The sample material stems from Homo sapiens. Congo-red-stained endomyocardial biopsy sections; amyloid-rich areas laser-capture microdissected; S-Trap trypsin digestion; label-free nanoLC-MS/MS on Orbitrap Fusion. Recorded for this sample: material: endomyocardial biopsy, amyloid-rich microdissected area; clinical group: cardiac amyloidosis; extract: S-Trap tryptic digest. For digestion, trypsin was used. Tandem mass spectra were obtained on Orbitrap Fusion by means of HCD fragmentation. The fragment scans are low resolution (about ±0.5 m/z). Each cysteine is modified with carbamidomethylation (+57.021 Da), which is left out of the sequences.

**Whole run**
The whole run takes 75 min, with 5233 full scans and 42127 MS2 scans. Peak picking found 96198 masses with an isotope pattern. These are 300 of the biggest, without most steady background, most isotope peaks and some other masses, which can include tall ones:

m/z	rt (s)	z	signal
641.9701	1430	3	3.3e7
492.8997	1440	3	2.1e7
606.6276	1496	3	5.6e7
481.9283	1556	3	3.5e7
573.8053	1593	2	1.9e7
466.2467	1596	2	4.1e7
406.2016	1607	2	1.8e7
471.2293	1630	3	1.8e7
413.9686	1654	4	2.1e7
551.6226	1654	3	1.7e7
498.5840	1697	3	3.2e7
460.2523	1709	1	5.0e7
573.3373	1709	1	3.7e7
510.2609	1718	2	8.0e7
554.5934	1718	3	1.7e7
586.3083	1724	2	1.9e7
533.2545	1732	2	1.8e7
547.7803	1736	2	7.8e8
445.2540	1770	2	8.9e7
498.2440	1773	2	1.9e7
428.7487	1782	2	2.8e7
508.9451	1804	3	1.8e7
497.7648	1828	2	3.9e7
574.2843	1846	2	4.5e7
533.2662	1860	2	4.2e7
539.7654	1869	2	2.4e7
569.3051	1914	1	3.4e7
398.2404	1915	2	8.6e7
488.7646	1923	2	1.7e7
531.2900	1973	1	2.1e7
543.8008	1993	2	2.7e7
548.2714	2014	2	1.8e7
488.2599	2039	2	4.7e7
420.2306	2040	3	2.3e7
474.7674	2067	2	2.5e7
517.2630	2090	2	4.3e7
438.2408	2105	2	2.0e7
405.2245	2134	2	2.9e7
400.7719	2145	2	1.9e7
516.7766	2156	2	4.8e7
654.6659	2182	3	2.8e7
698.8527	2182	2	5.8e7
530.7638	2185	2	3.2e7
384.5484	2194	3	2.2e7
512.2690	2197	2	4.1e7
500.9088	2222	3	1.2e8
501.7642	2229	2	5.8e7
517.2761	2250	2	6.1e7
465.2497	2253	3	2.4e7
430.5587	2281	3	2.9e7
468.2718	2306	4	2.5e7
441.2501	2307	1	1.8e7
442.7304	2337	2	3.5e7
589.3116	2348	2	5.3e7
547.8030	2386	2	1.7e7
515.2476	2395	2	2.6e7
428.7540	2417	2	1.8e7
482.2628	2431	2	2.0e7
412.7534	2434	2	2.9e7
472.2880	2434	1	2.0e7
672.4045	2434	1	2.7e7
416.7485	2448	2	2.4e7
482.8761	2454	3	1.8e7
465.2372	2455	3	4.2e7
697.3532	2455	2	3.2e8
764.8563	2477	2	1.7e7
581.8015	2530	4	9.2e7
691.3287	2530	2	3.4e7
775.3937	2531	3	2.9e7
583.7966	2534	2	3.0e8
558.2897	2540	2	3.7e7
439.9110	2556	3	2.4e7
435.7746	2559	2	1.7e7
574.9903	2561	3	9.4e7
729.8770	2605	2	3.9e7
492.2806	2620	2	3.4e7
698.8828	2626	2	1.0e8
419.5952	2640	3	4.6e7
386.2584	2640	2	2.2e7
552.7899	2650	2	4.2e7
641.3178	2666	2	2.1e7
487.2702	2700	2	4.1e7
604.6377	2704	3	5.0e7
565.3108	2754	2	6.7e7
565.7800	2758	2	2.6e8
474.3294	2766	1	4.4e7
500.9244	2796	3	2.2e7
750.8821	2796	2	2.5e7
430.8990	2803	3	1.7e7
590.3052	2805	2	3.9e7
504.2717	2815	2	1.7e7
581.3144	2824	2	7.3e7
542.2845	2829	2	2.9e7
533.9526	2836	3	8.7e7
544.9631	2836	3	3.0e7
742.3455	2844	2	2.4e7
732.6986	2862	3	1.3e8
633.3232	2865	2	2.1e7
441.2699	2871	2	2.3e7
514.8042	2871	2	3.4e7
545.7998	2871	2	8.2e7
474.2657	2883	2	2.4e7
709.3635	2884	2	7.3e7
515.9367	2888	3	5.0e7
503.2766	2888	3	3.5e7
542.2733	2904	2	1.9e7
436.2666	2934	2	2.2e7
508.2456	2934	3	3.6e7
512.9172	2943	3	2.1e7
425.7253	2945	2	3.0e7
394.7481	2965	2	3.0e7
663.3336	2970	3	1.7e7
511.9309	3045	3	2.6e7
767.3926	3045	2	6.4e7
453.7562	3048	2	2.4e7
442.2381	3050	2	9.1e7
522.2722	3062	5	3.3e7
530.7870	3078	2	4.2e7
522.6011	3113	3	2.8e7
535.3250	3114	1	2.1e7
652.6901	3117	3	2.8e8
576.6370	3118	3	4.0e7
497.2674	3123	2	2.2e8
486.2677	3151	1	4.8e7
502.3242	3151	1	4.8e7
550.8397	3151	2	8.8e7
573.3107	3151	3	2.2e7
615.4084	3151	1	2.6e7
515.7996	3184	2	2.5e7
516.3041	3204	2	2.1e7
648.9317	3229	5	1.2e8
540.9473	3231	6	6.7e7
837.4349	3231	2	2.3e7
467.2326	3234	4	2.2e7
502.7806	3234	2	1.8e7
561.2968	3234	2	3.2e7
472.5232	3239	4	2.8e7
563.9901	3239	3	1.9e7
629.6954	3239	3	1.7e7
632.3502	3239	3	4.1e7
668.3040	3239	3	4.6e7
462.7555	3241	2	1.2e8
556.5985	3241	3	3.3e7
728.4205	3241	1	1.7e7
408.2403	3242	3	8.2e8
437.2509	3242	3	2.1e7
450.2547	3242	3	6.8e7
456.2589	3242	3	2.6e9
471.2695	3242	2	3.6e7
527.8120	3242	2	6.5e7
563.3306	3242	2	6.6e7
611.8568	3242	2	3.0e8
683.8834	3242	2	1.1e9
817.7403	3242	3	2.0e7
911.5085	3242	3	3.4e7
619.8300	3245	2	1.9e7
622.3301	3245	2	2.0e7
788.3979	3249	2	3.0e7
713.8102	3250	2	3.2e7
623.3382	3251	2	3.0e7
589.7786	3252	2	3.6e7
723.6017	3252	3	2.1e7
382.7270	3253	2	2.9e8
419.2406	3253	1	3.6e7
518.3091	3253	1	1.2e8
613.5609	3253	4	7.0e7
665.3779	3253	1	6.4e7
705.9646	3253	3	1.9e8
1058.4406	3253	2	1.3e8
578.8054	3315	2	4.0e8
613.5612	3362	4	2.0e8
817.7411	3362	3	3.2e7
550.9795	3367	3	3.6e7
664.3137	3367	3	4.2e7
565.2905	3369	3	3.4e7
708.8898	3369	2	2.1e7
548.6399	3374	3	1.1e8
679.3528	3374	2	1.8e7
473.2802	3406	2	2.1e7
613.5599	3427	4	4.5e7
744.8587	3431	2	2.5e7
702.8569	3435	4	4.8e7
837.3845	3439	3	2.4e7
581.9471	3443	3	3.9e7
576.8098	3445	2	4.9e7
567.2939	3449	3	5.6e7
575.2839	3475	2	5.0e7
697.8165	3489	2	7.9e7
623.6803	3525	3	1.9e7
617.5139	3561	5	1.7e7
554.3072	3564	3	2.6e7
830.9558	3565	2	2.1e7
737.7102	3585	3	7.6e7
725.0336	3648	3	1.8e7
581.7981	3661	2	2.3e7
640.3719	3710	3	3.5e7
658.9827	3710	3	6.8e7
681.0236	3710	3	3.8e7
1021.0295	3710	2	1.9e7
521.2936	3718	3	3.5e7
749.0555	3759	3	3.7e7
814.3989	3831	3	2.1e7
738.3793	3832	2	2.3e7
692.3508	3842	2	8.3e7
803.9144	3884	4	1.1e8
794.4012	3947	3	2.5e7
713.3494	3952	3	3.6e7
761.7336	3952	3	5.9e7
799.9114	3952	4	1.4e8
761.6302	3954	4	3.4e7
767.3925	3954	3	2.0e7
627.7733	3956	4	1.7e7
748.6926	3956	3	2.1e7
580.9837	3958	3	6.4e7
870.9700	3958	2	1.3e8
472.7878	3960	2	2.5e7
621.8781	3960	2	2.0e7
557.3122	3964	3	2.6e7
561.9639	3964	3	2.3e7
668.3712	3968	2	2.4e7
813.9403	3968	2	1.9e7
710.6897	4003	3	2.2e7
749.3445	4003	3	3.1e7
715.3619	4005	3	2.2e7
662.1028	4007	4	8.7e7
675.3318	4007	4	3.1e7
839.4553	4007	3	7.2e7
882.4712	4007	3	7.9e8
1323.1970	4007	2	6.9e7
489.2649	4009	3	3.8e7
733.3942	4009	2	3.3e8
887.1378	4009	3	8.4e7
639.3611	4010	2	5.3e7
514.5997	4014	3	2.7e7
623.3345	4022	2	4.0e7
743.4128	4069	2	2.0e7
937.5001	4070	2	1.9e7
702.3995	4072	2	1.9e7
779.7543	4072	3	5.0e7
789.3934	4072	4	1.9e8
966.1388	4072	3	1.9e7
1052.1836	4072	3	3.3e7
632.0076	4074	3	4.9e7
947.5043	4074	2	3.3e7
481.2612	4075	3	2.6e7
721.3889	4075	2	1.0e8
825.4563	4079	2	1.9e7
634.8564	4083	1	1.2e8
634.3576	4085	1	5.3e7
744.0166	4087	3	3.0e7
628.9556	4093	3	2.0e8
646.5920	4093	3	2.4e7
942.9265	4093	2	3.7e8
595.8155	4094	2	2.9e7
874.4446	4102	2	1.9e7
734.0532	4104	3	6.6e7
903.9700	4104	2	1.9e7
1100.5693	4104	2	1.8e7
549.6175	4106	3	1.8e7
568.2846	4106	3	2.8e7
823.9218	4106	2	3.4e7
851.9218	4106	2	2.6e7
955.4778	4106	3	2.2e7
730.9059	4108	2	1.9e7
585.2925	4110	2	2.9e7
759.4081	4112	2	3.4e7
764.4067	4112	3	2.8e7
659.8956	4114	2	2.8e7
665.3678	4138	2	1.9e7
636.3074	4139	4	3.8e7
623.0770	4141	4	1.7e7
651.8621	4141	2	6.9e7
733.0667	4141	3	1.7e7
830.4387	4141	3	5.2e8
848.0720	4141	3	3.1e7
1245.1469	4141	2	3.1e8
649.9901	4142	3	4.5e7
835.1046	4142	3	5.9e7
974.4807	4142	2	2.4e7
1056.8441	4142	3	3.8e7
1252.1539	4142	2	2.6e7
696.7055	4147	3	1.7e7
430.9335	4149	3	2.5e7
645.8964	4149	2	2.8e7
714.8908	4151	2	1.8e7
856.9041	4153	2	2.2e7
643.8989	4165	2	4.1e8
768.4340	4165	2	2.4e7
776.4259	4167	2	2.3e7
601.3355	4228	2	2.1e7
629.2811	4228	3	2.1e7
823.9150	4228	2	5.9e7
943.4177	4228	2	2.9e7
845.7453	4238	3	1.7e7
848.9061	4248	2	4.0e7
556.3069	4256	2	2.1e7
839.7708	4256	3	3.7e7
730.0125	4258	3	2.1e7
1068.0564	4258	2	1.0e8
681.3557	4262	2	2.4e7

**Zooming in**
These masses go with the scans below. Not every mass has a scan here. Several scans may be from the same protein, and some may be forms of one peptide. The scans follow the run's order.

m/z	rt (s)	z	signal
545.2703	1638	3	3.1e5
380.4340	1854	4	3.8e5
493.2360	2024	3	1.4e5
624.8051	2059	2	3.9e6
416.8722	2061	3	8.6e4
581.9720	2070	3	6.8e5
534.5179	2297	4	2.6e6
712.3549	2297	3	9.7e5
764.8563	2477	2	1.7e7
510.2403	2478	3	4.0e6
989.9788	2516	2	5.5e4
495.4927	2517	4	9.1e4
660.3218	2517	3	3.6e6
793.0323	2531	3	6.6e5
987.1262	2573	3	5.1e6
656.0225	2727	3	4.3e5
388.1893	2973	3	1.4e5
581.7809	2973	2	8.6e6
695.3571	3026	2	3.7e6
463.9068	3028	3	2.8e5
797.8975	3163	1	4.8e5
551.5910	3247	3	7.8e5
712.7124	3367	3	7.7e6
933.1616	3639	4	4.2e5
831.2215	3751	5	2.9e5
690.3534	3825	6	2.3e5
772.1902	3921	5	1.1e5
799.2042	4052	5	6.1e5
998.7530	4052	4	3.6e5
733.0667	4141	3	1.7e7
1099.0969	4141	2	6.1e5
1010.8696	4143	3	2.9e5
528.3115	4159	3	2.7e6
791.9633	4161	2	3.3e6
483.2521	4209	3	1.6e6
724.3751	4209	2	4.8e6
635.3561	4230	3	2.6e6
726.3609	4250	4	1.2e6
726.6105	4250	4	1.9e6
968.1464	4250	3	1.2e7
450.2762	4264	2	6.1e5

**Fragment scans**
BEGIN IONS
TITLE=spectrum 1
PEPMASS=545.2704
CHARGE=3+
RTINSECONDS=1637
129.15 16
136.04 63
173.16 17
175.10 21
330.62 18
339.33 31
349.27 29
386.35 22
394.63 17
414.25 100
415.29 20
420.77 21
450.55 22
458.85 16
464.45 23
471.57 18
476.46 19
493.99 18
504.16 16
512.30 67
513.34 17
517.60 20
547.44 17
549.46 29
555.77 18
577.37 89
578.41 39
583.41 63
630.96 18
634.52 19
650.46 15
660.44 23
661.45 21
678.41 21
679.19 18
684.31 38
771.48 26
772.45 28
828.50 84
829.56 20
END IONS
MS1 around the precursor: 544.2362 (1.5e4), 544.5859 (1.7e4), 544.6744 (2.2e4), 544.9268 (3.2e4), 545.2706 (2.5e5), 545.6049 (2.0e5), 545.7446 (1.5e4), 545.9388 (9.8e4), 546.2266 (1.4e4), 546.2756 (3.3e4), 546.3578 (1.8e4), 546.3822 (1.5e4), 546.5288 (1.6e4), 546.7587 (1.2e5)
Fragment assignments:
- y1, 175.10
- y3, 349.27
- y4, 512.30
- y5, 583.41
- y6, 684.31
- y7, 771.48
- y8, 828.50
- b4, 414.25
- b5, 577.37
- b6, 678.41
- b12-H2O^2, 634.52
- a1, 129.15
- a6, 650.46
- y7^2 or a4, 386.35
- y12^2 or b6-H2O, 660.44
- immonium Y, 136.04
- b4 iso1, 415.29
- y4 iso1, 513.34
- b5 iso1, 578.41
- y8 iso1, 829.56
Ranking:
1) RSAVYTQGSTAYSSR (almost certain)

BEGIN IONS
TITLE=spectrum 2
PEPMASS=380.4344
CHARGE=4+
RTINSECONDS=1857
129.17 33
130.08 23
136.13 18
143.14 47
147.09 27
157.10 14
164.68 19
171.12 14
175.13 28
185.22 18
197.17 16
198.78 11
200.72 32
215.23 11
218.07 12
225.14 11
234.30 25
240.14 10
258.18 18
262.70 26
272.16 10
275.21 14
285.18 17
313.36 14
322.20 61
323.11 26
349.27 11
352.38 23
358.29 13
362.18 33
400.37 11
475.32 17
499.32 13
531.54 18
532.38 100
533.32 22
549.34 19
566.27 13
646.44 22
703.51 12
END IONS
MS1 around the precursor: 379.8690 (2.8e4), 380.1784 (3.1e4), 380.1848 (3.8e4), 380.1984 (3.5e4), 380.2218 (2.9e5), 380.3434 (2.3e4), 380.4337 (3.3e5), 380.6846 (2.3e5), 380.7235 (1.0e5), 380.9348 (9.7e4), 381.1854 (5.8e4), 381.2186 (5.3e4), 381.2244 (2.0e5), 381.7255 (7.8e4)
Fragment assignments:
- y1, 175.13
- y2, 322.20
- y4, 566.27
- y5, 703.51
- y5^2, 352.38
- y7^2, 475.32
- b2, 285.18
- b2^2, 143.14
- b3^2, 200.72
- y1-H2O, 157.10
- a1, 129.17
Ranking:
1) RKN(+0.98)GLMDHEDFR (highly likely)

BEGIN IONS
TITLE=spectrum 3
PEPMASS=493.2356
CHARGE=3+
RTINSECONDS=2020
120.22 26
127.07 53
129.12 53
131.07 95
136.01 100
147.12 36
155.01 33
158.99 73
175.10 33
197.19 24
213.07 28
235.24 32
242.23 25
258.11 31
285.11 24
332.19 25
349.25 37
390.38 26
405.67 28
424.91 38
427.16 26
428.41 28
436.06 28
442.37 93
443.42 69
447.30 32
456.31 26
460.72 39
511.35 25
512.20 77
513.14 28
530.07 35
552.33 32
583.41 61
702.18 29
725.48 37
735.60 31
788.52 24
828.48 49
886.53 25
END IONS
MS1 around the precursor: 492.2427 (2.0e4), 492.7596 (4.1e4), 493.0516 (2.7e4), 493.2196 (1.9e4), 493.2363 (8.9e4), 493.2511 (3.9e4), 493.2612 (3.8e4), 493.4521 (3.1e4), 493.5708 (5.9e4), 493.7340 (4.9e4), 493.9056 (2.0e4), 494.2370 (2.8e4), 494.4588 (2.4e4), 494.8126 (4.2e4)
Compared with scan 1, the neutral mass is about 156.10 Da lighter. Shared peaks include that scan's y1, y3, y4, y5 and y8. Moved by the same mass: that scan's b4 to 258.11 (b3 here).
Fragment assignments:
- y1, 175.10
- y3, 349.25
- y4, 512.20
- y5, 583.41
- y8, 828.48
- b2, 158.99
- b3, 258.11
- y3-NH3, 332.19
- y8-H2O^2, 405.67
- a2, 131.07
- immonium Y, 136.01
- y4 iso1, 513.14
Ranking:
1) SAVYTQGSTAYSSR (almost certain)

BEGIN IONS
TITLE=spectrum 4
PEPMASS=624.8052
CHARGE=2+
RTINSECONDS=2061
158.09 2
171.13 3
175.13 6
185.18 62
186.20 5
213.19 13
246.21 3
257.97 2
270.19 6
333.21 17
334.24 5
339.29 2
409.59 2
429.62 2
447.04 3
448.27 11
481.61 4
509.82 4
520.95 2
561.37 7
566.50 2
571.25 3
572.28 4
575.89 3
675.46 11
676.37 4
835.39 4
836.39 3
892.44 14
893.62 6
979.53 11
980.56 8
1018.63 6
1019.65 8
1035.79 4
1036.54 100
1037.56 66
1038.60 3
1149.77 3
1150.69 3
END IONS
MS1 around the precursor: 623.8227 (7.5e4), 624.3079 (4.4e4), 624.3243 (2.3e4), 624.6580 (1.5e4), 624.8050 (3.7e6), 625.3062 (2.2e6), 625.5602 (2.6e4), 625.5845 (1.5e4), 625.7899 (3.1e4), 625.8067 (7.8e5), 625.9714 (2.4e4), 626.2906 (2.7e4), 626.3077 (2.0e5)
Fragment assignments:
- y1, 175.13
- y2, 246.21
- y3, 333.21
- y4, 448.27
- y5, 561.37
- y6, 675.46
- y7, 835.39
- y8, 892.44
- y9, 979.53
- y10, 1036.54
- b2, 213.19
- b3, 270.19
- y1-NH3, 158.09
- y10-H2O, 1018.63
- y10-H2O^2, 509.82
- b4-H2O, 339.29
- a2, 185.18
- y6 iso1, 676.37
- y8 iso1, 893.62
- y9 iso1, 980.56
- y10 iso1, 1037.56
Ranking:
1) VIGSGCNLDSAR (almost certain)

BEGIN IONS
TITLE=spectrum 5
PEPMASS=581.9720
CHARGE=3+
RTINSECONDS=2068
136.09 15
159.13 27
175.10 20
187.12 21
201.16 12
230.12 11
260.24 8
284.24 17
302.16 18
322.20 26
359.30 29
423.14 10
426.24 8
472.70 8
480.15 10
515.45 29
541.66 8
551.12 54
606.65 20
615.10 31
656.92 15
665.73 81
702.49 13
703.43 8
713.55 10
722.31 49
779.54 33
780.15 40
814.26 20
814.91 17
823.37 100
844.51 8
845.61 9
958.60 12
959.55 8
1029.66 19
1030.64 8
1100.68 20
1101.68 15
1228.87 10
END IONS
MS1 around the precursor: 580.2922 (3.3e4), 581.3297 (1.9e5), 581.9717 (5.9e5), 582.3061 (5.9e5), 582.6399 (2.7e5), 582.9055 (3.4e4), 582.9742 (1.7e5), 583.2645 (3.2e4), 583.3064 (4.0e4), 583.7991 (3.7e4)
Fragment assignments:
- y1, 175.10
- y3, 359.30
- y6, 702.49
- y7, 844.51
- y7^2, 423.14
- y8, 958.60
- y8^2, 480.15
- y9, 1029.66
- y9^2, 515.45
- y10, 1100.68
- y10^2, 551.12
- y11^2, 615.10
- y12^2, 665.73
- y13^2, 722.31
- y14^2, 779.54
- y15^2, 823.37
- b2, 187.12
- b3, 302.16
- y10-H2O^2, 541.66
- b3-H2O, 284.24
- a2, 159.13
- y6 iso1, 703.43
- y8 iso1, 959.55
- y9 iso1, 1030.64
- y10 iso1, 1101.68
Ranking:
1) VSDLTQAANK(+14.02)NNDALR (highly likely)

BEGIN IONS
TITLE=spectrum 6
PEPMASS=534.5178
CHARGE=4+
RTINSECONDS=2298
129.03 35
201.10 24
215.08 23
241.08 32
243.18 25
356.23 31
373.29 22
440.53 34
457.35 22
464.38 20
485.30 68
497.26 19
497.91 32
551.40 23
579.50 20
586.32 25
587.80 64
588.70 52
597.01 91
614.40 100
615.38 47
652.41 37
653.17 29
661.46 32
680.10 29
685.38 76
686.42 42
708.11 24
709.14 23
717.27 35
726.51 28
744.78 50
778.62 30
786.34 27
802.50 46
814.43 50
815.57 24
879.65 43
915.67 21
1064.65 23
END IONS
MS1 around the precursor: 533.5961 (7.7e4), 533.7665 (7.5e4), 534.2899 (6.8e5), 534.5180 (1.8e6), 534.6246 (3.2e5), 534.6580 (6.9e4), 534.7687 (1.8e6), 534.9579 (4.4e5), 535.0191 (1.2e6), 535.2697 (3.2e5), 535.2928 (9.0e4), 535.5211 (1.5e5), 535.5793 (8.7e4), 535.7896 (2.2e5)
Fragment assignments:
- y9, 1064.65
- y10^2, 597.01
- y11^2, 661.46
- b3, 356.23
- b4, 485.30
- b4^2, 243.18
- b5, 614.40
- b6, 685.38
- b7, 814.43
- a1, 129.03
- a4, 457.35
- a5, 586.32
- a7, 786.34
- b5 iso1, 615.38
- b7 iso1, 815.57
Ranking:
1) RQAEEAEEQSNVNLSKFR (almost certain)

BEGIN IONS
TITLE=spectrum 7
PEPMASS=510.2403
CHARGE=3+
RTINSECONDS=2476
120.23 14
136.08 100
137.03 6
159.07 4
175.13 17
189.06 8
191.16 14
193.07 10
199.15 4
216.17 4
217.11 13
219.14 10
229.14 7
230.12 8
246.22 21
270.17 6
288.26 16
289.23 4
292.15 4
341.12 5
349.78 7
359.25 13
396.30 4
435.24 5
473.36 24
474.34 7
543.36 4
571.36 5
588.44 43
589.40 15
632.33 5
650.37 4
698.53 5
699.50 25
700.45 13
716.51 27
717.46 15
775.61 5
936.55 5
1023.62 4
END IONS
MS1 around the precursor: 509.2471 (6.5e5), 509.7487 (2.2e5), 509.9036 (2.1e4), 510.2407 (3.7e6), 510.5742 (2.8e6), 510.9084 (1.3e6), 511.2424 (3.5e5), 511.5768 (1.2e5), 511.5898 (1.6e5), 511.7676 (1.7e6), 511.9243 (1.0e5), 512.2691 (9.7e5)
Fragment assignments:
- y1, 175.13
- y2, 246.22
- y3, 359.25
- y4, 473.36
- y5, 588.44
- y6, 716.51
- y8, 936.55
- y9, 1023.62
- b2, 219.14
- b4, 435.24
- b7, 650.37
- y2-NH3, 229.14
- y5-NH3, 571.36
- y6-NH3, 699.50
- b3-H2O, 288.26
- b7-H2O, 632.33
- a2, 191.16
- immonium F, 120.23
- immonium Y, 136.08
- y4 iso1, 474.34
- y5 iso1, 589.40
- y6-NH3 iso1, 700.45
- y6 iso1, 717.46
Ranking:
1) FASEASGYQDNIAR (almost certain)

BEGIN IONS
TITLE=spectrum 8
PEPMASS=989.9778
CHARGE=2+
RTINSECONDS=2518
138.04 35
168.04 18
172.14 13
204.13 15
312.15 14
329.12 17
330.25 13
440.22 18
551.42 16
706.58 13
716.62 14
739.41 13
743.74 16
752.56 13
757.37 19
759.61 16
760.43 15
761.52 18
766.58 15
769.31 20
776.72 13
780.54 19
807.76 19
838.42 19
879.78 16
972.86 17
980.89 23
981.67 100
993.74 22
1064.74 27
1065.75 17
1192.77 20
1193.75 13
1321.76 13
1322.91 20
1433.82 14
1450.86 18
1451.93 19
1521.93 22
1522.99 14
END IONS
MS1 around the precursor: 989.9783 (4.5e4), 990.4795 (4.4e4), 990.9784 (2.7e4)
Fragment assignments:
- y9, 1064.74
- y10, 1192.77
- y11, 1321.76
- y12, 1450.86
- y13, 1521.93
- y13^2, 761.52
- b3, 329.12
- y12-NH3, 1433.82
- y13-H2O^2, 752.56
- b3-NH3, 312.15
- b4-H2O, 440.22
- b7-H2O, 769.31
- a2, 172.14
- prec-H2O^2, 980.89
- y9 iso1, 1065.75
- y10 iso1, 1193.75
- y12 iso1, 1451.93
- y13 iso1, 1522.99
Ranking:
1) QAEEAEEQSNVNLSKFR (highly likely)

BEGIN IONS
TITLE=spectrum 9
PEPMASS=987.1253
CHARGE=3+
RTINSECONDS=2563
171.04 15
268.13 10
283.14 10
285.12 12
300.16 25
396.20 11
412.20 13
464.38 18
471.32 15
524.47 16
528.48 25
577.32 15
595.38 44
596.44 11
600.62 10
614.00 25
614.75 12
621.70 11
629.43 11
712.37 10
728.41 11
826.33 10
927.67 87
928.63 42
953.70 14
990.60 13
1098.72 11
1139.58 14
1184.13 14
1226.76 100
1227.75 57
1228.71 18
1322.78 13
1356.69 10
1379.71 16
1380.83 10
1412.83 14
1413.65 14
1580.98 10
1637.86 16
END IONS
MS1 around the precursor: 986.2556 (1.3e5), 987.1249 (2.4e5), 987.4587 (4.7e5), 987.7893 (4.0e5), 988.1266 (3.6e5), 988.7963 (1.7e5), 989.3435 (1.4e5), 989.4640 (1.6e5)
Fragment assignments:
- y5, 471.32
- y6, 528.48
- y7, 629.43
- y10, 927.67
- y10^2, 464.38
- y13, 1226.76
- y13^2, 614.00
- y15, 1412.83
- y17, 1580.98
- y18, 1637.86
- b5, 396.20
- b7, 524.47
- b8, 595.38
- b12, 990.60
- b15, 1322.78
- b16, 1379.71
- b8 iso1, 596.44
- y10 iso1, 928.63
- y13 iso1, 1227.75
- b16 iso1, 1380.83
- y15 iso1, 1413.65
Ranking:
1) GPP(+15.99)GAAGAP(+15.99)GPQGFQGPAGEP(+15.99)GEP(+15.99)GQTGPAGAR (less likely)
2) GP(+15.99)PGAAGAP(+15.99)GPQGFQGPAGEP(+15.99)GEP(+15.99)GQTGPAGAR (less likely)

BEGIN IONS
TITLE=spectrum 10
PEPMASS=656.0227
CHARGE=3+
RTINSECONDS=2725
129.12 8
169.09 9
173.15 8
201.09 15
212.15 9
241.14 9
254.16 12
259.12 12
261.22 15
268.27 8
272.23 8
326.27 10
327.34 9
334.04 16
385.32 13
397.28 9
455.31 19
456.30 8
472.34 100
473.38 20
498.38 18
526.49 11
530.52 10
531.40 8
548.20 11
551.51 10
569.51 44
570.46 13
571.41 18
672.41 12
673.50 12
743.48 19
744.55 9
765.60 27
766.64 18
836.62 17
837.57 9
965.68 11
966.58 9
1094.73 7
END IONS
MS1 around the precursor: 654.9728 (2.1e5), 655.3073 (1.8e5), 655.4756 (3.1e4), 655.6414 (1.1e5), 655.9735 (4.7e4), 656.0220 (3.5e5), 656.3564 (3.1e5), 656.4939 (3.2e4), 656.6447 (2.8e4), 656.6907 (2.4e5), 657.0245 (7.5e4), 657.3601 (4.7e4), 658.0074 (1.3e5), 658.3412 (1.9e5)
Fragment assignments:
- y2, 261.22
- y4, 472.34
- y5, 571.41
- y6, 672.41
- y7, 743.48
- b2, 272.23
- b3, 385.32
- b4, 498.38
- b5, 569.51
- b6^2, 334.04
- b7, 765.60
- b8, 836.62
- b9, 965.68
- b10, 1094.73
- b10^2, 548.20
- y1-H2O, 129.12
- y4-NH3, 455.31
- b2-H2O, 254.16
- b5-H2O, 551.51
- y4 iso1, 473.38
- b5 iso1, 570.46
- y7 iso1, 744.55
- b8 iso1, 837.57
Ranking:
1) EK(+14.02)LIAPVAEEEATVPNNK (more likely than not)
2) E(+14.02)KLIAPVAEEEATVPNNK (less likely)

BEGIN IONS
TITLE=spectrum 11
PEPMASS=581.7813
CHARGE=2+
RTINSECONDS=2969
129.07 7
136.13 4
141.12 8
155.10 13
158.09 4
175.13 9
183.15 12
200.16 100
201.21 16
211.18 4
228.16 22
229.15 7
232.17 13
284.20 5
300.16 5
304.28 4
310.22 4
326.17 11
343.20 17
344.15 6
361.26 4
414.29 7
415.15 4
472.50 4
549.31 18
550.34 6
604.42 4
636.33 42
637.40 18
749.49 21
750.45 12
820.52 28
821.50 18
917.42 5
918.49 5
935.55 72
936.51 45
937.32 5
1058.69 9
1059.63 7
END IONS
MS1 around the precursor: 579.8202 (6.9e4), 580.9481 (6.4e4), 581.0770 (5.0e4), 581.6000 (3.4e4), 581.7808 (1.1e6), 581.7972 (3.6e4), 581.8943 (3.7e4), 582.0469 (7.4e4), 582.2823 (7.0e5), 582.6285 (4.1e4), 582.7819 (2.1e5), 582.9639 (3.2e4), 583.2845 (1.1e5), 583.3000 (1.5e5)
Fragment assignments:
- y1, 175.13
- y2, 232.17
- y3, 361.26
- y5, 549.31
- y6, 636.33
- y7, 749.49
- y8, 820.52
- y9, 935.55
- b2, 228.16
- b3, 343.20
- b4, 414.29
- y1-NH3, 158.09
- y9-H2O, 917.42
- y9-NH3, 918.49
- b2-NH3, 211.18
- b3-NH3, 326.17
- a2, 200.16
- y5 iso1, 550.34
- y6 iso1, 637.40
- y7 iso1, 750.45
- y8 iso1, 821.50
- y9 iso1, 936.51
Ranking:
1) NIDALSGMEGR (almost certain)

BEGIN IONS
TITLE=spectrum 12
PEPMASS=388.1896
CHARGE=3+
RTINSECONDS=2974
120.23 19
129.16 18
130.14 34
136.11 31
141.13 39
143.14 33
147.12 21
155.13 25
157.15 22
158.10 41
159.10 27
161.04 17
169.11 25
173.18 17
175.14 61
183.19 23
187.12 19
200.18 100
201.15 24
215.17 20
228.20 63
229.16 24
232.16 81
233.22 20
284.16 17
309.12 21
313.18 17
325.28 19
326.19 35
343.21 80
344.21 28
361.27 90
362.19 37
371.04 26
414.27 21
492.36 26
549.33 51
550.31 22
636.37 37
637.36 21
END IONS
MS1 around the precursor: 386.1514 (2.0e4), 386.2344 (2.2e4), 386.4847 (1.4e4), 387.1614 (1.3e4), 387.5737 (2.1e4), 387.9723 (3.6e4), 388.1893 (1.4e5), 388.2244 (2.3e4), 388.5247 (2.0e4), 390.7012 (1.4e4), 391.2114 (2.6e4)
The same neutral mass as scan 11, at another charge and at about the same time. The peaks in common include scan 11's b2, b3, b4, y1, y2, y3, y5 and y6.
Fragment assignments:
- y1, 175.14
- y2, 232.16
- y3, 361.27
- y4, 492.36
- y5, 549.33
- y6, 636.37
- b2, 228.20
- b3, 343.21
- b4, 414.27
- y1-H2O, 157.15
- y2-NH3, 215.17
- b3-H2O, 325.28
- b3-NH3, 326.19
- a2, 200.18
- y5 iso1, 550.31
- y6 iso1, 637.36
Ranking:
1) NIDALSGMEGR (almost certain)

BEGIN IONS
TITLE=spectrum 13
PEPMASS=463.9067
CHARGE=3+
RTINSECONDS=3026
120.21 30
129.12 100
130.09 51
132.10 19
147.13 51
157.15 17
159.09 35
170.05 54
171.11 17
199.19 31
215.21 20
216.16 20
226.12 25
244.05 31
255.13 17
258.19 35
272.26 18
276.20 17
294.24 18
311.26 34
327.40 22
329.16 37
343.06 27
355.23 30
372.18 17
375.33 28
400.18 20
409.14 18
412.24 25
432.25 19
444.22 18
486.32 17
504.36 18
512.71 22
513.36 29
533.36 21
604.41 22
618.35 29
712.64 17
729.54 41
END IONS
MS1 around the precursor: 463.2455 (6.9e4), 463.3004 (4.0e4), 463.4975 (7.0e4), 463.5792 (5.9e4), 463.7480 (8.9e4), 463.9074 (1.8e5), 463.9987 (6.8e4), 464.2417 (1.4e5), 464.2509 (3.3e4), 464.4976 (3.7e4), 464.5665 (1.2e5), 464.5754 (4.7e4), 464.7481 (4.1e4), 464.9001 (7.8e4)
Fragment assignments:
- y1, 147.13
- y2, 276.20
- y3, 375.33
- y4, 504.36
- y5, 618.35
- b2, 216.16
- b3, 329.16
- b8^2, 444.22
- y1-H2O, 129.12
- y4-H2O, 486.32
- b5-H2O, 513.36
- a4, 432.25
Ranking:
1) QSIMAIQNEVEK (almost certain)

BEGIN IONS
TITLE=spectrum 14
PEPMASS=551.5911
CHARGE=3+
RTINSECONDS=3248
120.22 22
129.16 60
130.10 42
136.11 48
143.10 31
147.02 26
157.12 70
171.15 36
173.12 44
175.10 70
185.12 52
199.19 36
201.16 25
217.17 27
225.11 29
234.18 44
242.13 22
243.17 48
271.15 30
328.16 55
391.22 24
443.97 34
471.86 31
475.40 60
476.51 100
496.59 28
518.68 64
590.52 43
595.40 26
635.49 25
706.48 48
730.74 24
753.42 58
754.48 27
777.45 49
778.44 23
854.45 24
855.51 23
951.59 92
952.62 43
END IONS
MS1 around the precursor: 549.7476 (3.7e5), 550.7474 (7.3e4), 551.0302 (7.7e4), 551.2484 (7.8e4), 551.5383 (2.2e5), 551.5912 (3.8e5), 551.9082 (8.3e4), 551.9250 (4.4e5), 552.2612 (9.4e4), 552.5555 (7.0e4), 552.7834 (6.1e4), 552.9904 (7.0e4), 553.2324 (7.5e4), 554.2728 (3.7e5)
Fragment assignments: no assignments
Ranking: not identified

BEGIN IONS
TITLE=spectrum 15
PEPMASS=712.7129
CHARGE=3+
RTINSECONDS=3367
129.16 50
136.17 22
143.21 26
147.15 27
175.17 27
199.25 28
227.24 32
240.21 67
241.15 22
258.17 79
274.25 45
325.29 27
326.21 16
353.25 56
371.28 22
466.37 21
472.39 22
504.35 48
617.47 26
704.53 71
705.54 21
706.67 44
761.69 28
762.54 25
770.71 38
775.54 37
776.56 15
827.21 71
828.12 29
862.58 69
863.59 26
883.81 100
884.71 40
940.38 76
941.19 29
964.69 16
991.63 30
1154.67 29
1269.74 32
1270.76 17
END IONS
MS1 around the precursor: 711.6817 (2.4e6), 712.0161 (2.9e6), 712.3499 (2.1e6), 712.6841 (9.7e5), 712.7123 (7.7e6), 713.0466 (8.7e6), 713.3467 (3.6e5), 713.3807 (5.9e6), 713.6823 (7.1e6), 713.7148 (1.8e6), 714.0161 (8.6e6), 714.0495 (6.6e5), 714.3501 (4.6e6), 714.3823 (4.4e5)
Fragment assignments:
- y1, 175.17
- y2, 274.25
- y4, 504.35
- y5, 617.47
- y6, 704.53
- y7, 775.54
- y8, 862.58
- y9, 991.63
- y10, 1154.67
- y11, 1269.74
- y12^2, 706.67
- y13^2, 770.71
- y14^2, 827.21
- y15^2, 883.81
- y16^2, 940.38
- b2, 258.17
- b3, 371.28
- y13-H2O^2, 761.69
- b2-H2O, 240.21
- b4-H2O, 466.37
- b8-H2O, 964.69
- immonium Y, 136.17
- y6 iso1, 705.54
- y7 iso1, 776.56
- y8 iso1, 863.59
- y11 iso1, 1270.76
Ranking:
1) EQILLQK(+14.02)DYESASLTEVR (more likely than not)
2) EQILLQKD(+14.02)YESASLTEVR (less likely)

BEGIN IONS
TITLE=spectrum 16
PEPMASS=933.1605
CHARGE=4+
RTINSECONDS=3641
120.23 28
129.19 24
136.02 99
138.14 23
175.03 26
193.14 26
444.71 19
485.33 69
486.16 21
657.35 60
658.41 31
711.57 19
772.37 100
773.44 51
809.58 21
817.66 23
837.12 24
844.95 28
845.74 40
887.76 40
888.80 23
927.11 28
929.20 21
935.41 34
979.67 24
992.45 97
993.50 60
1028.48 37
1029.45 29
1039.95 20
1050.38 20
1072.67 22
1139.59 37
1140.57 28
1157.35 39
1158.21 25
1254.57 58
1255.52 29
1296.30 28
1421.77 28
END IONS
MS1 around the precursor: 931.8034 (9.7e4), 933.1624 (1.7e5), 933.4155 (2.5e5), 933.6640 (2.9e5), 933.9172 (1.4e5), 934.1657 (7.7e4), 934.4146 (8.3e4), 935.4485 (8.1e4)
Fragment assignments:
- y1, 175.03
- y3, 485.33
- y5, 657.35
- y6, 772.37
- y7, 935.41
- y8, 992.45
- y9, 1139.59
- y10, 1254.57
- b16, 1421.77
- b16^2, 711.57
- b19^2, 837.12
- b23^2, 1028.48
- b27^2, 1157.35
- b29^2, 1296.30
- b2-NH3, 138.14
- immonium F, 120.23
- immonium Y, 136.02
- y3 iso1, 486.16
- y5 iso1, 658.41
- y6 iso1, 773.44
- y8 iso1, 993.50
- y9 iso1, 1140.57
- y10 iso1, 1255.52
Ranking:
1) GPQGHQGPAGPPGP(+15.99)P(+15.99)GPPGP(+15.99)P(+15.99)GVSGGGYDFGYDGDFYR (less likely)
2) GPQGHQGPAGPP(+15.99)GPP(+15.99)GP(+15.99)PGP(+15.99)PGVSGGGYDFGYDGDFYR (less likely)
3) GPQGHQGPAGPPGP(+15.99)P(+15.99)GP(+15.99)PGPP(+15.99)GVSGGGYDFGYDGDFYR (less likely)
4) GPQGHQGPAGPPGP(+15.99)P(+15.99)GPP(+15.99)GP(+15.99)PGVSGGGYDFGYDGDFYR (less likely)

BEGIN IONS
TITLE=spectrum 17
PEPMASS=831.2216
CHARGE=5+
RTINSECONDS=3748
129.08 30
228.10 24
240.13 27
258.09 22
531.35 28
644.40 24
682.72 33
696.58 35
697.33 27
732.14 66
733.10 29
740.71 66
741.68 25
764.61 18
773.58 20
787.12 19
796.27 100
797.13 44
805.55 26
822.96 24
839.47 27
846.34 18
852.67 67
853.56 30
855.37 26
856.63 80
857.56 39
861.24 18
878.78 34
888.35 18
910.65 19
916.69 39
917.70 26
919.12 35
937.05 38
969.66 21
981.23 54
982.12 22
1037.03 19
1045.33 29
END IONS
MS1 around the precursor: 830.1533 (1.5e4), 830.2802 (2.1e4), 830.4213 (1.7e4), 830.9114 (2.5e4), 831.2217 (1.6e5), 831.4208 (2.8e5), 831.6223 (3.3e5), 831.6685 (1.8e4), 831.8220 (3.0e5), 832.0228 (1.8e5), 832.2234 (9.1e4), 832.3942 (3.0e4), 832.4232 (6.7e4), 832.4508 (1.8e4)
Fragment assignments:
- y5, 531.35
- y6, 644.40
- y8, 856.63
- y14^2, 805.55
- y16^2, 919.12
- b2, 228.10
- b11^2, 696.58
- b12^2, 732.14
- b13^2, 796.27
- b14^2, 852.67
- b15^2, 916.69
- b16^2, 981.23
- b17^2, 1045.33
- b17^3, 697.33
- y8-NH3, 839.47
- y8 iso1, 857.56
Ranking:
1) KVHEEEIRELQAQLQEQQVQVEM(+15.99)DM(+15.99)SKPDLTAALR (highly likely)

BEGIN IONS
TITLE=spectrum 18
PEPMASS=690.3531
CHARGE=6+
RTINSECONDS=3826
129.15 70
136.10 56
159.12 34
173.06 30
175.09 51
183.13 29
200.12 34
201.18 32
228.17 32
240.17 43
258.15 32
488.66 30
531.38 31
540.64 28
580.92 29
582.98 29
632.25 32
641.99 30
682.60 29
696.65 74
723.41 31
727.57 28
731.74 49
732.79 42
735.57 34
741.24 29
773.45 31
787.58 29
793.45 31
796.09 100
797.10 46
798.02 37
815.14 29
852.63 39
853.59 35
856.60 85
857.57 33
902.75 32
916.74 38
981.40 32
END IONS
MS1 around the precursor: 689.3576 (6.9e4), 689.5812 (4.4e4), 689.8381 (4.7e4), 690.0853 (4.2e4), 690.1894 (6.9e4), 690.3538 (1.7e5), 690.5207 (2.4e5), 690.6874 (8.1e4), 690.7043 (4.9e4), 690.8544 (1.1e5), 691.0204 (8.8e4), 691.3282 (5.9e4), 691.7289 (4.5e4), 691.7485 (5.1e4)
Fragment assignments:
- y1, 175.09
- y5, 531.38
- y8, 856.60
- b2, 228.17
- b3^2, 183.13
- b10^2, 632.25
- b11^2, 696.65
- b13^2, 796.09
- b14^2, 852.63
- b15^2, 916.74
- y7-H2O, 741.24
- a2, 200.12
- y8 iso1, 857.57
Ranking:
1) KVHEEEIRELQAQLQEQQVQVEMDM(+15.99)SKPDLTAALR isolated at M+1 (about even)
2) KVHEEEIRELQAQLQEQQVQVEM(+15.99)DMSKPDLTAALR isolated at M+1 (less likely)

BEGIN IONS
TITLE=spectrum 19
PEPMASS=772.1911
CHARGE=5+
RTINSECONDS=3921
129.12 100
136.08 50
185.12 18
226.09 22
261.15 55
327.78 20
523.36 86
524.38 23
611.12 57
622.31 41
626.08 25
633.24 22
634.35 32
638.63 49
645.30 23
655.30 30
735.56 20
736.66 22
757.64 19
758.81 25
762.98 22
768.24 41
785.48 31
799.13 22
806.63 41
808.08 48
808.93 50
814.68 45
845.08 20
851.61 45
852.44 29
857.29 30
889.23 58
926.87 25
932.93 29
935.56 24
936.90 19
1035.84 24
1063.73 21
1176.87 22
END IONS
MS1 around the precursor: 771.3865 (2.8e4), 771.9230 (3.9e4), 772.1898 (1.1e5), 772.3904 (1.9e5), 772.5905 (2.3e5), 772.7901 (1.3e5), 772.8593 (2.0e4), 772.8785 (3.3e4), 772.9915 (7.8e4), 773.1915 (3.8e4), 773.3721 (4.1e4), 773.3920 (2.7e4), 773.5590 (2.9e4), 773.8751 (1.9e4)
Fragment assignments:
- y2, 261.15
- y4, 523.36
- y5, 622.31
- y6, 735.56
- y7, 806.63
- y8, 935.56
- y9, 1063.73
- y10, 1176.87
- y11^2, 645.30
- b6, 785.48
- y1-H2O, 129.12
- b5-NH3, 655.30
- immonium Y, 136.08
- y4 iso1, 524.38
Ranking:
1) QYEHNIINYKN(+0.98)NIDKLEGDHQLIQEALVFDNK (less likely)
2) QYEHNIIN(+0.98)YKNNIDKLEGDHQLIQEALVFDNK (less likely)
3) QYEHNIINYKNN(+0.98)IDKLEGDHQLIQEALVFDNK (less likely)
4) QYEHNIINYKNNIDKLEGDHQLIQEALVFDNK isolated at M+1 (less likely)

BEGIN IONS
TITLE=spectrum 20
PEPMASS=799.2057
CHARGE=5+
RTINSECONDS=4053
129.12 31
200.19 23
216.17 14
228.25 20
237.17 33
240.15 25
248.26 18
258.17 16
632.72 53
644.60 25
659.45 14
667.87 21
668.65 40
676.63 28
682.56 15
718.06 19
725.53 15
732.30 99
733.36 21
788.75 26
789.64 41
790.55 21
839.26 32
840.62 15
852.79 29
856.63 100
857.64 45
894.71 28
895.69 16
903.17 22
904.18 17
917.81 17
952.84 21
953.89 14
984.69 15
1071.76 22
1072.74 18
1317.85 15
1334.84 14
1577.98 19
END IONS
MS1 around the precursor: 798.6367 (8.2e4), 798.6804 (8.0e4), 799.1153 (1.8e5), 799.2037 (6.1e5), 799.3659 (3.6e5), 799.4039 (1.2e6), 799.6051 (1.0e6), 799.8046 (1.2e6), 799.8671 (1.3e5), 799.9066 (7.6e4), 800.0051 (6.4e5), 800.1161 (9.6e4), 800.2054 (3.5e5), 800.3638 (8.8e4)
Compared with scan 17, the neutral mass is about 160.08 Da lighter. Shared peaks include scan 17's y6 and y8. Moved by the same mass, divided by the ion's charge: that scan's y16^2 to 839.26 (y15^2 here).
Fragment assignments:
- y6, 644.60
- y8, 856.63
- y9, 984.69
- y10, 1071.76
- y12, 1317.85
- y14, 1577.98
- y14^2, 789.64
- y15^2, 839.26
- y16^2, 903.17
- y17^2, 952.84
- b2, 237.17
- b4^2, 248.26
- b10^2, 632.72
- b11, 1334.84
- b11^2, 667.87
- b12^2, 732.30
- b13^2, 788.75
- b14^2, 852.79
- y8 iso1, 857.64
- y10 iso1, 1072.74
Ranking:
1) VHEEEIRELQAQLQEQQVQVEMDMSKPDLTAALR (highly likely)

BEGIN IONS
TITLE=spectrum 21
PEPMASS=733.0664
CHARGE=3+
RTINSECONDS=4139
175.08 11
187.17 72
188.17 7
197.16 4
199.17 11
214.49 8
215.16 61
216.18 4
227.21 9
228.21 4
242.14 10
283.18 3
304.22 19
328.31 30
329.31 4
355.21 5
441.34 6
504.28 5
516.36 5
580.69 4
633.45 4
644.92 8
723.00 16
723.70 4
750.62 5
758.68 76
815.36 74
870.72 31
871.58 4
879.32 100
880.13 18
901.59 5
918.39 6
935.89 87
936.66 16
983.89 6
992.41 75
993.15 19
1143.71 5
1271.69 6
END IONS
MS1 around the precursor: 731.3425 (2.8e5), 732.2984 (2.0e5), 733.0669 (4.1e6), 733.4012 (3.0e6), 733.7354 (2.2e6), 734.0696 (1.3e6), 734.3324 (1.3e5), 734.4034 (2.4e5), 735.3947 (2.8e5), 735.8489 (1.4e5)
Fragment assignments:
- y1, 175.08
- y2, 304.22
- y4, 504.28
- y5, 633.45
- y7, 918.39
- y10^2, 644.92
- y11^2, 723.00
- y12^2, 758.68
- y13^2, 815.36
- y14^2, 879.32
- y15^2, 935.89
- y16^2, 992.41
- b2, 215.16
- b3, 328.31
- b4, 441.34
- y10-NH3, 1271.69
- b2-H2O, 197.16
- a2, 187.17
Ranking:
1) TLLLQIAK(+27.99)QELEREAEER (highly likely)

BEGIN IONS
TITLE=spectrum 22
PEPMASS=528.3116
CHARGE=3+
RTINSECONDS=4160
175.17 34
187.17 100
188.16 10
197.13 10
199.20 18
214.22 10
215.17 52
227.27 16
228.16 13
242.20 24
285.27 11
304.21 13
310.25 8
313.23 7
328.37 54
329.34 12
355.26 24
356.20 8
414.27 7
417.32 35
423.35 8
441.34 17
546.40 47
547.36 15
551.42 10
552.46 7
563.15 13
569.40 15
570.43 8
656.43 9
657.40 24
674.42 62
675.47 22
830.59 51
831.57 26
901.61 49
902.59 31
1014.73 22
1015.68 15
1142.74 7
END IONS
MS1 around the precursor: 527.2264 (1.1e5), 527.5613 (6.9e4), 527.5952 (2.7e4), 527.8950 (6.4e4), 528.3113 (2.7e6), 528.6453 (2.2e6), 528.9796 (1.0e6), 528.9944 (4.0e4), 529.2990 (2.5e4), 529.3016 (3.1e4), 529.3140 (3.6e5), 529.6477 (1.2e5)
Against scan 21, the neutral mass is about 614.26 Da lighter. Recurring here: scan 21's b2, b3, b4, y1 and y2.
Fragment assignments:
- y1, 175.17
- y2, 304.21
- y3, 417.32
- y4, 546.40
- y5, 674.42
- y6, 830.59
- y7, 901.61
- y8, 1014.73
- y9, 1142.74
- b2, 215.17
- b3, 328.37
- b4, 441.34
- b5, 569.40
- b5^2, 285.27
- y5-H2O, 656.43
- y5-NH3, 657.40
- b2-H2O, 197.13
- b3-H2O, 310.25
- b4-H2O, 423.35
- b5-H2O, 551.42
- a2, 187.17
- y4 iso1, 547.36
- y5 iso1, 675.47
- y6 iso1, 831.57
- y7 iso1, 902.59
- y8 iso1, 1015.68
Ranking:
1) TLLLQIAK(+27.99)QELER (highly likely)

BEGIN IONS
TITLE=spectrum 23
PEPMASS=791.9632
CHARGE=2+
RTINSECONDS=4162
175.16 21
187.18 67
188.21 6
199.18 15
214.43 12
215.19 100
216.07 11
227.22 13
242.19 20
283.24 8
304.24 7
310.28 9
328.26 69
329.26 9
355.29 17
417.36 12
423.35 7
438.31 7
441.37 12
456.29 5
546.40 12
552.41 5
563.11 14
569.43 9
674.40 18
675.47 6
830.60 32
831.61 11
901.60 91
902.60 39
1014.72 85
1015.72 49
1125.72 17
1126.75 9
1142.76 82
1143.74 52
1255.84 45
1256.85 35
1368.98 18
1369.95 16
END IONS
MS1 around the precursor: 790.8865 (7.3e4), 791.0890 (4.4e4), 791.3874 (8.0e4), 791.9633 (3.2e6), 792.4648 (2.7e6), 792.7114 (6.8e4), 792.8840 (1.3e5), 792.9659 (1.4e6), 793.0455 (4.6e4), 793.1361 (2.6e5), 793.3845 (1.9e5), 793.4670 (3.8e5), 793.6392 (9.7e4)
Same neutral mass as scan 22, in a different charge state and at about the same time. Shared peaks include that scan's y2, y3, y4, y5, y6, y7, y8 and y9.
Fragment assignments:
- y1, 175.16
- y2, 304.24
- y3, 417.36
- y4, 546.40
- y5, 674.40
- y6, 830.60
- y7, 901.60
- y8, 1014.72
- y9, 1142.76
- y10, 1255.84
- y11, 1368.98
- b2, 215.19
- b3, 328.26
- b4, 441.37
- b5, 569.43
- y9-NH3, 1125.72
- y9-H2O^2, 563.11
- b3-H2O, 310.28
- b4-H2O, 423.35
- b5-NH3, 552.41
- a2, 187.18
- y5 iso1, 675.47
- y6 iso1, 831.61
- y7 iso1, 902.60
- y8 iso1, 1015.72
- y9-NH3 iso1, 1126.75
- y9 iso1, 1143.74
- y10 iso1, 1256.85
- y11 iso1, 1369.95
Ranking:
1) TLLLQIAK(+27.99)QELER (highly likely)

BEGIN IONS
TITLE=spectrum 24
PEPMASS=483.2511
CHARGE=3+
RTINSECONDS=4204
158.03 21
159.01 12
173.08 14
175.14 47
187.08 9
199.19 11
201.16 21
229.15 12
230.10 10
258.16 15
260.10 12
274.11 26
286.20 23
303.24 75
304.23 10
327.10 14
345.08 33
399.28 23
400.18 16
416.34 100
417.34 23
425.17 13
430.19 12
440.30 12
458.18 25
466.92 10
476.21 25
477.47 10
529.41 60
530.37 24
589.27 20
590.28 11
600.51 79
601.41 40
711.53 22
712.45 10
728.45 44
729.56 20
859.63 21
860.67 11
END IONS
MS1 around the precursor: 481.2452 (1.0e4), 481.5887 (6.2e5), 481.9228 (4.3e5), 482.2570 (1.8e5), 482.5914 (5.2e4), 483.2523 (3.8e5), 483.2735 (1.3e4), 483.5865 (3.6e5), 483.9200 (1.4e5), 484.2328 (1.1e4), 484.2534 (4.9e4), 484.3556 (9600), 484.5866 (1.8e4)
Fragment assignments:
- y1, 175.14
- y3, 303.24
- y4, 416.34
- y5, 529.41
- y6, 600.51
- y7, 728.45
- y8, 859.63
- b2, 201.16
- b5, 458.18
- b6, 589.27
- y2-NH3, 229.15
- y3-NH3, 286.20
- y4-NH3, 399.28
- b5-H2O, 440.30
- y8^2 or a5, 430.19
- prec-H2O^3, 477.47
- y4 iso1, 417.34
- y5 iso1, 530.37
- y6 iso1, 601.41
- y7 iso1, 729.56
- y8 iso1, 860.67
Ranking:
1) ISADAMMQALLGAR (almost certain)

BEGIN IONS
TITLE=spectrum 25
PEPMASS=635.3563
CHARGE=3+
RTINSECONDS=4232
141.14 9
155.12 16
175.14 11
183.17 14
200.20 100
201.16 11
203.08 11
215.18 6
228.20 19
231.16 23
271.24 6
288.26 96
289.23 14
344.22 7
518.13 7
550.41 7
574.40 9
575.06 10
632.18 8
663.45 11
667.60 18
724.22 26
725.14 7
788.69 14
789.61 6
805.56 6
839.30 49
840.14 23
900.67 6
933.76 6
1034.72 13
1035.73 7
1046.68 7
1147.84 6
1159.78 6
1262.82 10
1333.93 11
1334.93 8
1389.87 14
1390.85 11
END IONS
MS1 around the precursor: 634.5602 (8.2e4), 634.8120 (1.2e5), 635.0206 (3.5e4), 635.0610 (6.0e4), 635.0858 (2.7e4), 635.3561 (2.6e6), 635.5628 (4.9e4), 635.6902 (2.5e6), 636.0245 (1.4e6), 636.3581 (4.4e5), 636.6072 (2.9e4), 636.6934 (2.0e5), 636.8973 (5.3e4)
Fragment assignments:
- y1, 175.14
- y2, 288.26
- y5, 663.45
- y6, 805.56
- y7, 933.76
- y8, 1034.72
- y8^2, 518.13
- y9, 1147.84
- y9^2, 574.40
- y10, 1262.82
- y10^2, 632.18
- y11, 1333.93
- y11^2, 667.60
- y12^2, 724.22
- y13^2, 788.69
- y14^2, 839.30
- b2, 228.20
- y2-NH3, 271.24
- a2, 200.20
- y8 iso1, 1035.73
- y11 iso1, 1334.93
Ranking:
1) NITEIADLTQK(+14.02)IFDLR (highly likely)

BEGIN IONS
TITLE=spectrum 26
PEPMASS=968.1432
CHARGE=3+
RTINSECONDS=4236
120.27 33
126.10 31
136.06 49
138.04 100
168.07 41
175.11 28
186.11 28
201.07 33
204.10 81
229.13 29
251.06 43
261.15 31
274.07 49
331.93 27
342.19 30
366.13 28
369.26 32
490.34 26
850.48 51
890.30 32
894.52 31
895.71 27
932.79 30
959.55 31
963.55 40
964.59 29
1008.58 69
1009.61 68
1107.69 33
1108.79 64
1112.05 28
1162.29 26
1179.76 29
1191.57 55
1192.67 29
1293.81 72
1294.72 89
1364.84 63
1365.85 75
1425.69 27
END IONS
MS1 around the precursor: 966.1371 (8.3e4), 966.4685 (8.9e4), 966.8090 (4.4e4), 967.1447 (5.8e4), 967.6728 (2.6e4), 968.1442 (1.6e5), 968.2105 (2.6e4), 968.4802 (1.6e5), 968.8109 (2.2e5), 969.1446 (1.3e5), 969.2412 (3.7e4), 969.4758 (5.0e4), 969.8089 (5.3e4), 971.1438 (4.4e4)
Fragment assignments:
- y1, 175.11
- y4, 490.34
- y7, 894.52
- y8, 1008.58
- y9, 1107.69
- y11, 1293.81
- b9, 850.48
- b10, 963.55
- b12, 1191.57
- b14, 1425.69
- y12 or b26^2, 1364.84
- immonium F, 120.27
- immonium Y, 136.06
- b10 iso1, 964.59
- b12 iso1, 1192.67
Ranking:
1) TPSSYGAGELLDFSLADAVNQEFLTTR (highly likely)

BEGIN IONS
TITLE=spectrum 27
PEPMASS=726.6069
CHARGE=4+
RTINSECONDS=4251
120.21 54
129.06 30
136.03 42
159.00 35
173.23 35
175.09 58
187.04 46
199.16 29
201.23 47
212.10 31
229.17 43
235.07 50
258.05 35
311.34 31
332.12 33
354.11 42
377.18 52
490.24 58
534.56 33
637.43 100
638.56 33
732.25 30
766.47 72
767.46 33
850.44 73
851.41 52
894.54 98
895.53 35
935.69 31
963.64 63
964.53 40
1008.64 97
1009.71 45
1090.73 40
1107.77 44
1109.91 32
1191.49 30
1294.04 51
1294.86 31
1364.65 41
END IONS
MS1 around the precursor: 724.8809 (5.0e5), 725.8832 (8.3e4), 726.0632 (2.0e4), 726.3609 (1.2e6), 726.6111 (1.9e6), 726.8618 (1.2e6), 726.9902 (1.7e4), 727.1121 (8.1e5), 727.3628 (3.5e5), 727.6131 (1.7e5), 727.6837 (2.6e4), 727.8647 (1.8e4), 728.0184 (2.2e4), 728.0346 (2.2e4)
Fragment assignments:
- y1, 175.09
- y3, 377.18
- y4, 490.24
- y5, 637.43
- y6, 766.47
- y7, 894.54
- b2, 199.16
- b9, 850.44
- b10, 963.64
- b12, 1191.49
- immonium F, 120.21
- immonium Y, 136.03
- y5 iso1, 638.56
- y6 iso1, 767.46
- y7 iso1, 895.53
- b10 iso1, 964.53
Ranking:
1) TPSSYGAGELLDFSLADAVN(+0.98)QEFLTTR (less likely)
2) TPSSYGAGELLDFSLADAVNQEFLTTR isolated at M+1 (less likely)
3) TPSSYGAGELLDFSLADAVNQ(+0.98)EFLTTR (less likely)

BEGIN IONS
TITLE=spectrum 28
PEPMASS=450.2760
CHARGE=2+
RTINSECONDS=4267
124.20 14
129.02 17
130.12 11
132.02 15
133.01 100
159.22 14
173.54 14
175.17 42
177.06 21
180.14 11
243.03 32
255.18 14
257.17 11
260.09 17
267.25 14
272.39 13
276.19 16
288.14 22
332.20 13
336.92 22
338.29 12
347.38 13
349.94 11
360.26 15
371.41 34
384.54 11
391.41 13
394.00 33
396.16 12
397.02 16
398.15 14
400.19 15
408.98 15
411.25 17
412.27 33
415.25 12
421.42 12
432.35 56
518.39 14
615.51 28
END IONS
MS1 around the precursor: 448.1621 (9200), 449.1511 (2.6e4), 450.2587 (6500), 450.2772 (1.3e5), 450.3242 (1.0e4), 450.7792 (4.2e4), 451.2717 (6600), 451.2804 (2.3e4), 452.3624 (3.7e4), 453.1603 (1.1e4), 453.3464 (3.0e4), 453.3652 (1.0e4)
Fragment assignments: no assignments
Ranking: no confident match

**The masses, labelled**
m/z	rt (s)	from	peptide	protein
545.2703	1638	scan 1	RSAVYTQGSTAYSSR	MYOM1
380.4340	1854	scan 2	RKN(+0.98)GLMDHEDFR	ACTN2
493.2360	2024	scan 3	SAVYTQGSTAYSSR	MYOM1
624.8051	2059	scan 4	VIGSGCNLDSAR	LDHB (or a close relative)
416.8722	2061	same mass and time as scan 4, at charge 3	VIGSGCNLDSAR	LDHB (or a close relative)
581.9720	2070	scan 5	VSDLTQAANK(+14.02)NNDALR	DES
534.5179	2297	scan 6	RQAEEAEEQSNVNLSKFR	MYH1
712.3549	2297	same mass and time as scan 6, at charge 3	RQAEEAEEQSNVNLSKFR	MYH1
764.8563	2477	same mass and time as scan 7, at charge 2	FASEASGYQDNIAR	DES
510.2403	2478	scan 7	FASEASGYQDNIAR	DES
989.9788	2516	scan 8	QAEEAEEQSNVNLSKFR	MYH1
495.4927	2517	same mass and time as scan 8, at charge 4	QAEEAEEQSNVNLSKFR	MYH1
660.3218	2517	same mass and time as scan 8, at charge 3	QAEEAEEQSNVNLSKFR	MYH1
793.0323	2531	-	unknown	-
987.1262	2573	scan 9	GPP(+15.99)GAAGAP(+15.99)GPQGFQGPAGEP(+15.99)GEP(+15.99)GQTGPAGAR (only a guess)	COL1A2, if the peptide is right
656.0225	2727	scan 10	EK(+14.02)LIAPVAEEEATVPNNK (site uncertain)	LDHB
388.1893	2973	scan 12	NIDALSGMEGR	TNNI3
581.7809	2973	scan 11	NIDALSGMEGR	TNNI3
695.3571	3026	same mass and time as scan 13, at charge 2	QSIMAIQNEVEK	ACTN2
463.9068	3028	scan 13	QSIMAIQNEVEK	ACTN2
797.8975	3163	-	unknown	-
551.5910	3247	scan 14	unknown	-
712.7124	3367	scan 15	EQILLQK(+14.02)DYESASLTEVR (site uncertain)	ACTN2
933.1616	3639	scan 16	GPQGHQGPAGPPGP(+15.99)P(+15.99)GPPGP(+15.99)P(+15.99)GVSGGGYDFGYDGDFYR (only a guess)	COL1A2, if the peptide is right
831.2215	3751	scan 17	KVHEEEIRELQAQLQEQQVQVEM(+15.99)DM(+15.99)SKPDLTAALR	DES
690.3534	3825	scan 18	KVHEEEIRELQAQLQEQQVQVEMDM(+15.99)SKPDLTAALR isolated at M+1 (site uncertain)	DES
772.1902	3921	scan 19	QYEHNIINYKN(+0.98)NIDKLEGDHQLIQEALVFDNK (only a guess)	ACTN2, if the peptide is right
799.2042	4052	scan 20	VHEEEIRELQAQLQEQQVQVEMDMSKPDLTAALR	DES
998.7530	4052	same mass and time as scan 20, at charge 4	VHEEEIRELQAQLQEQQVQVEMDMSKPDLTAALR	DES
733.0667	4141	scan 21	TLLLQIAK(+27.99)QELEREAEER	TNNI3
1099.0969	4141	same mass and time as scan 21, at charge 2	TLLLQIAK(+27.99)QELEREAEER	TNNI3
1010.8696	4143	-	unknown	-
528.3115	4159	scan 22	TLLLQIAK(+27.99)QELER	TNNI3
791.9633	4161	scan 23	TLLLQIAK(+27.99)QELER	TNNI3
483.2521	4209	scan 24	ISADAMMQALLGAR	TNNI3
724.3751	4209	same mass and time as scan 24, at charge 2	ISADAMMQALLGAR	TNNI3
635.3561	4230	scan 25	NITEIADLTQK(+14.02)IFDLR	TNNI3
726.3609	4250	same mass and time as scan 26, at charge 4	TPSSYGAGELLDFSLADAVNQEFLTTR	DES
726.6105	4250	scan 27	TPSSYGAGELLDFSLADAVN(+0.98)QEFLTTR (only a guess)	DES, if the peptide is right
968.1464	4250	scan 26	TPSSYGAGELLDFSLADAVNQEFLTTR	DES
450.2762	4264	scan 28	unknown	-

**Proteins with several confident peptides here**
- Scans 1 and 3: 2 peptides of Myomesin-1 (MYOM1, P52179). These scans cover residues 35-49 of its 1685 residues.
- Scans 2, 13 and 15: 3 peptides of Alpha-actinin-2 (ACTN2, P35609). These scans cover residues 421-438, 573-584 and 768-779 of its 894 residues. Scan 19 may belong here too.
- Scans 4 and 10: 2 peptides of L-lactate dehydrogenase B chain (LDHB, P07195). These scans cover residues 6-23 and 159-170 of its 334 residues. 1 of the peptides could also come from a close relative.
- Scans 5, 7, 17, 18, 20 and 26: 5 peptides of Desmin (DES, P17661). These scans cover residues 79-105, 241-275, 300-315 and 356-369 of its 470 residues. Scan 27 may belong here too.
- Scans 6 and 8: 2 peptides of Myosin-1 (MYH1, P12882). These scans cover residues 1884-1901 of its 1939 residues.
- Scans 11, 12, 21, 22, 23, 24 and 25: 5 peptides of Troponin I, cardiac muscle (TNNI3, P19429). These scans cover residues 51-68, 121-136, 149-162 and 194-204 of its 210 residues.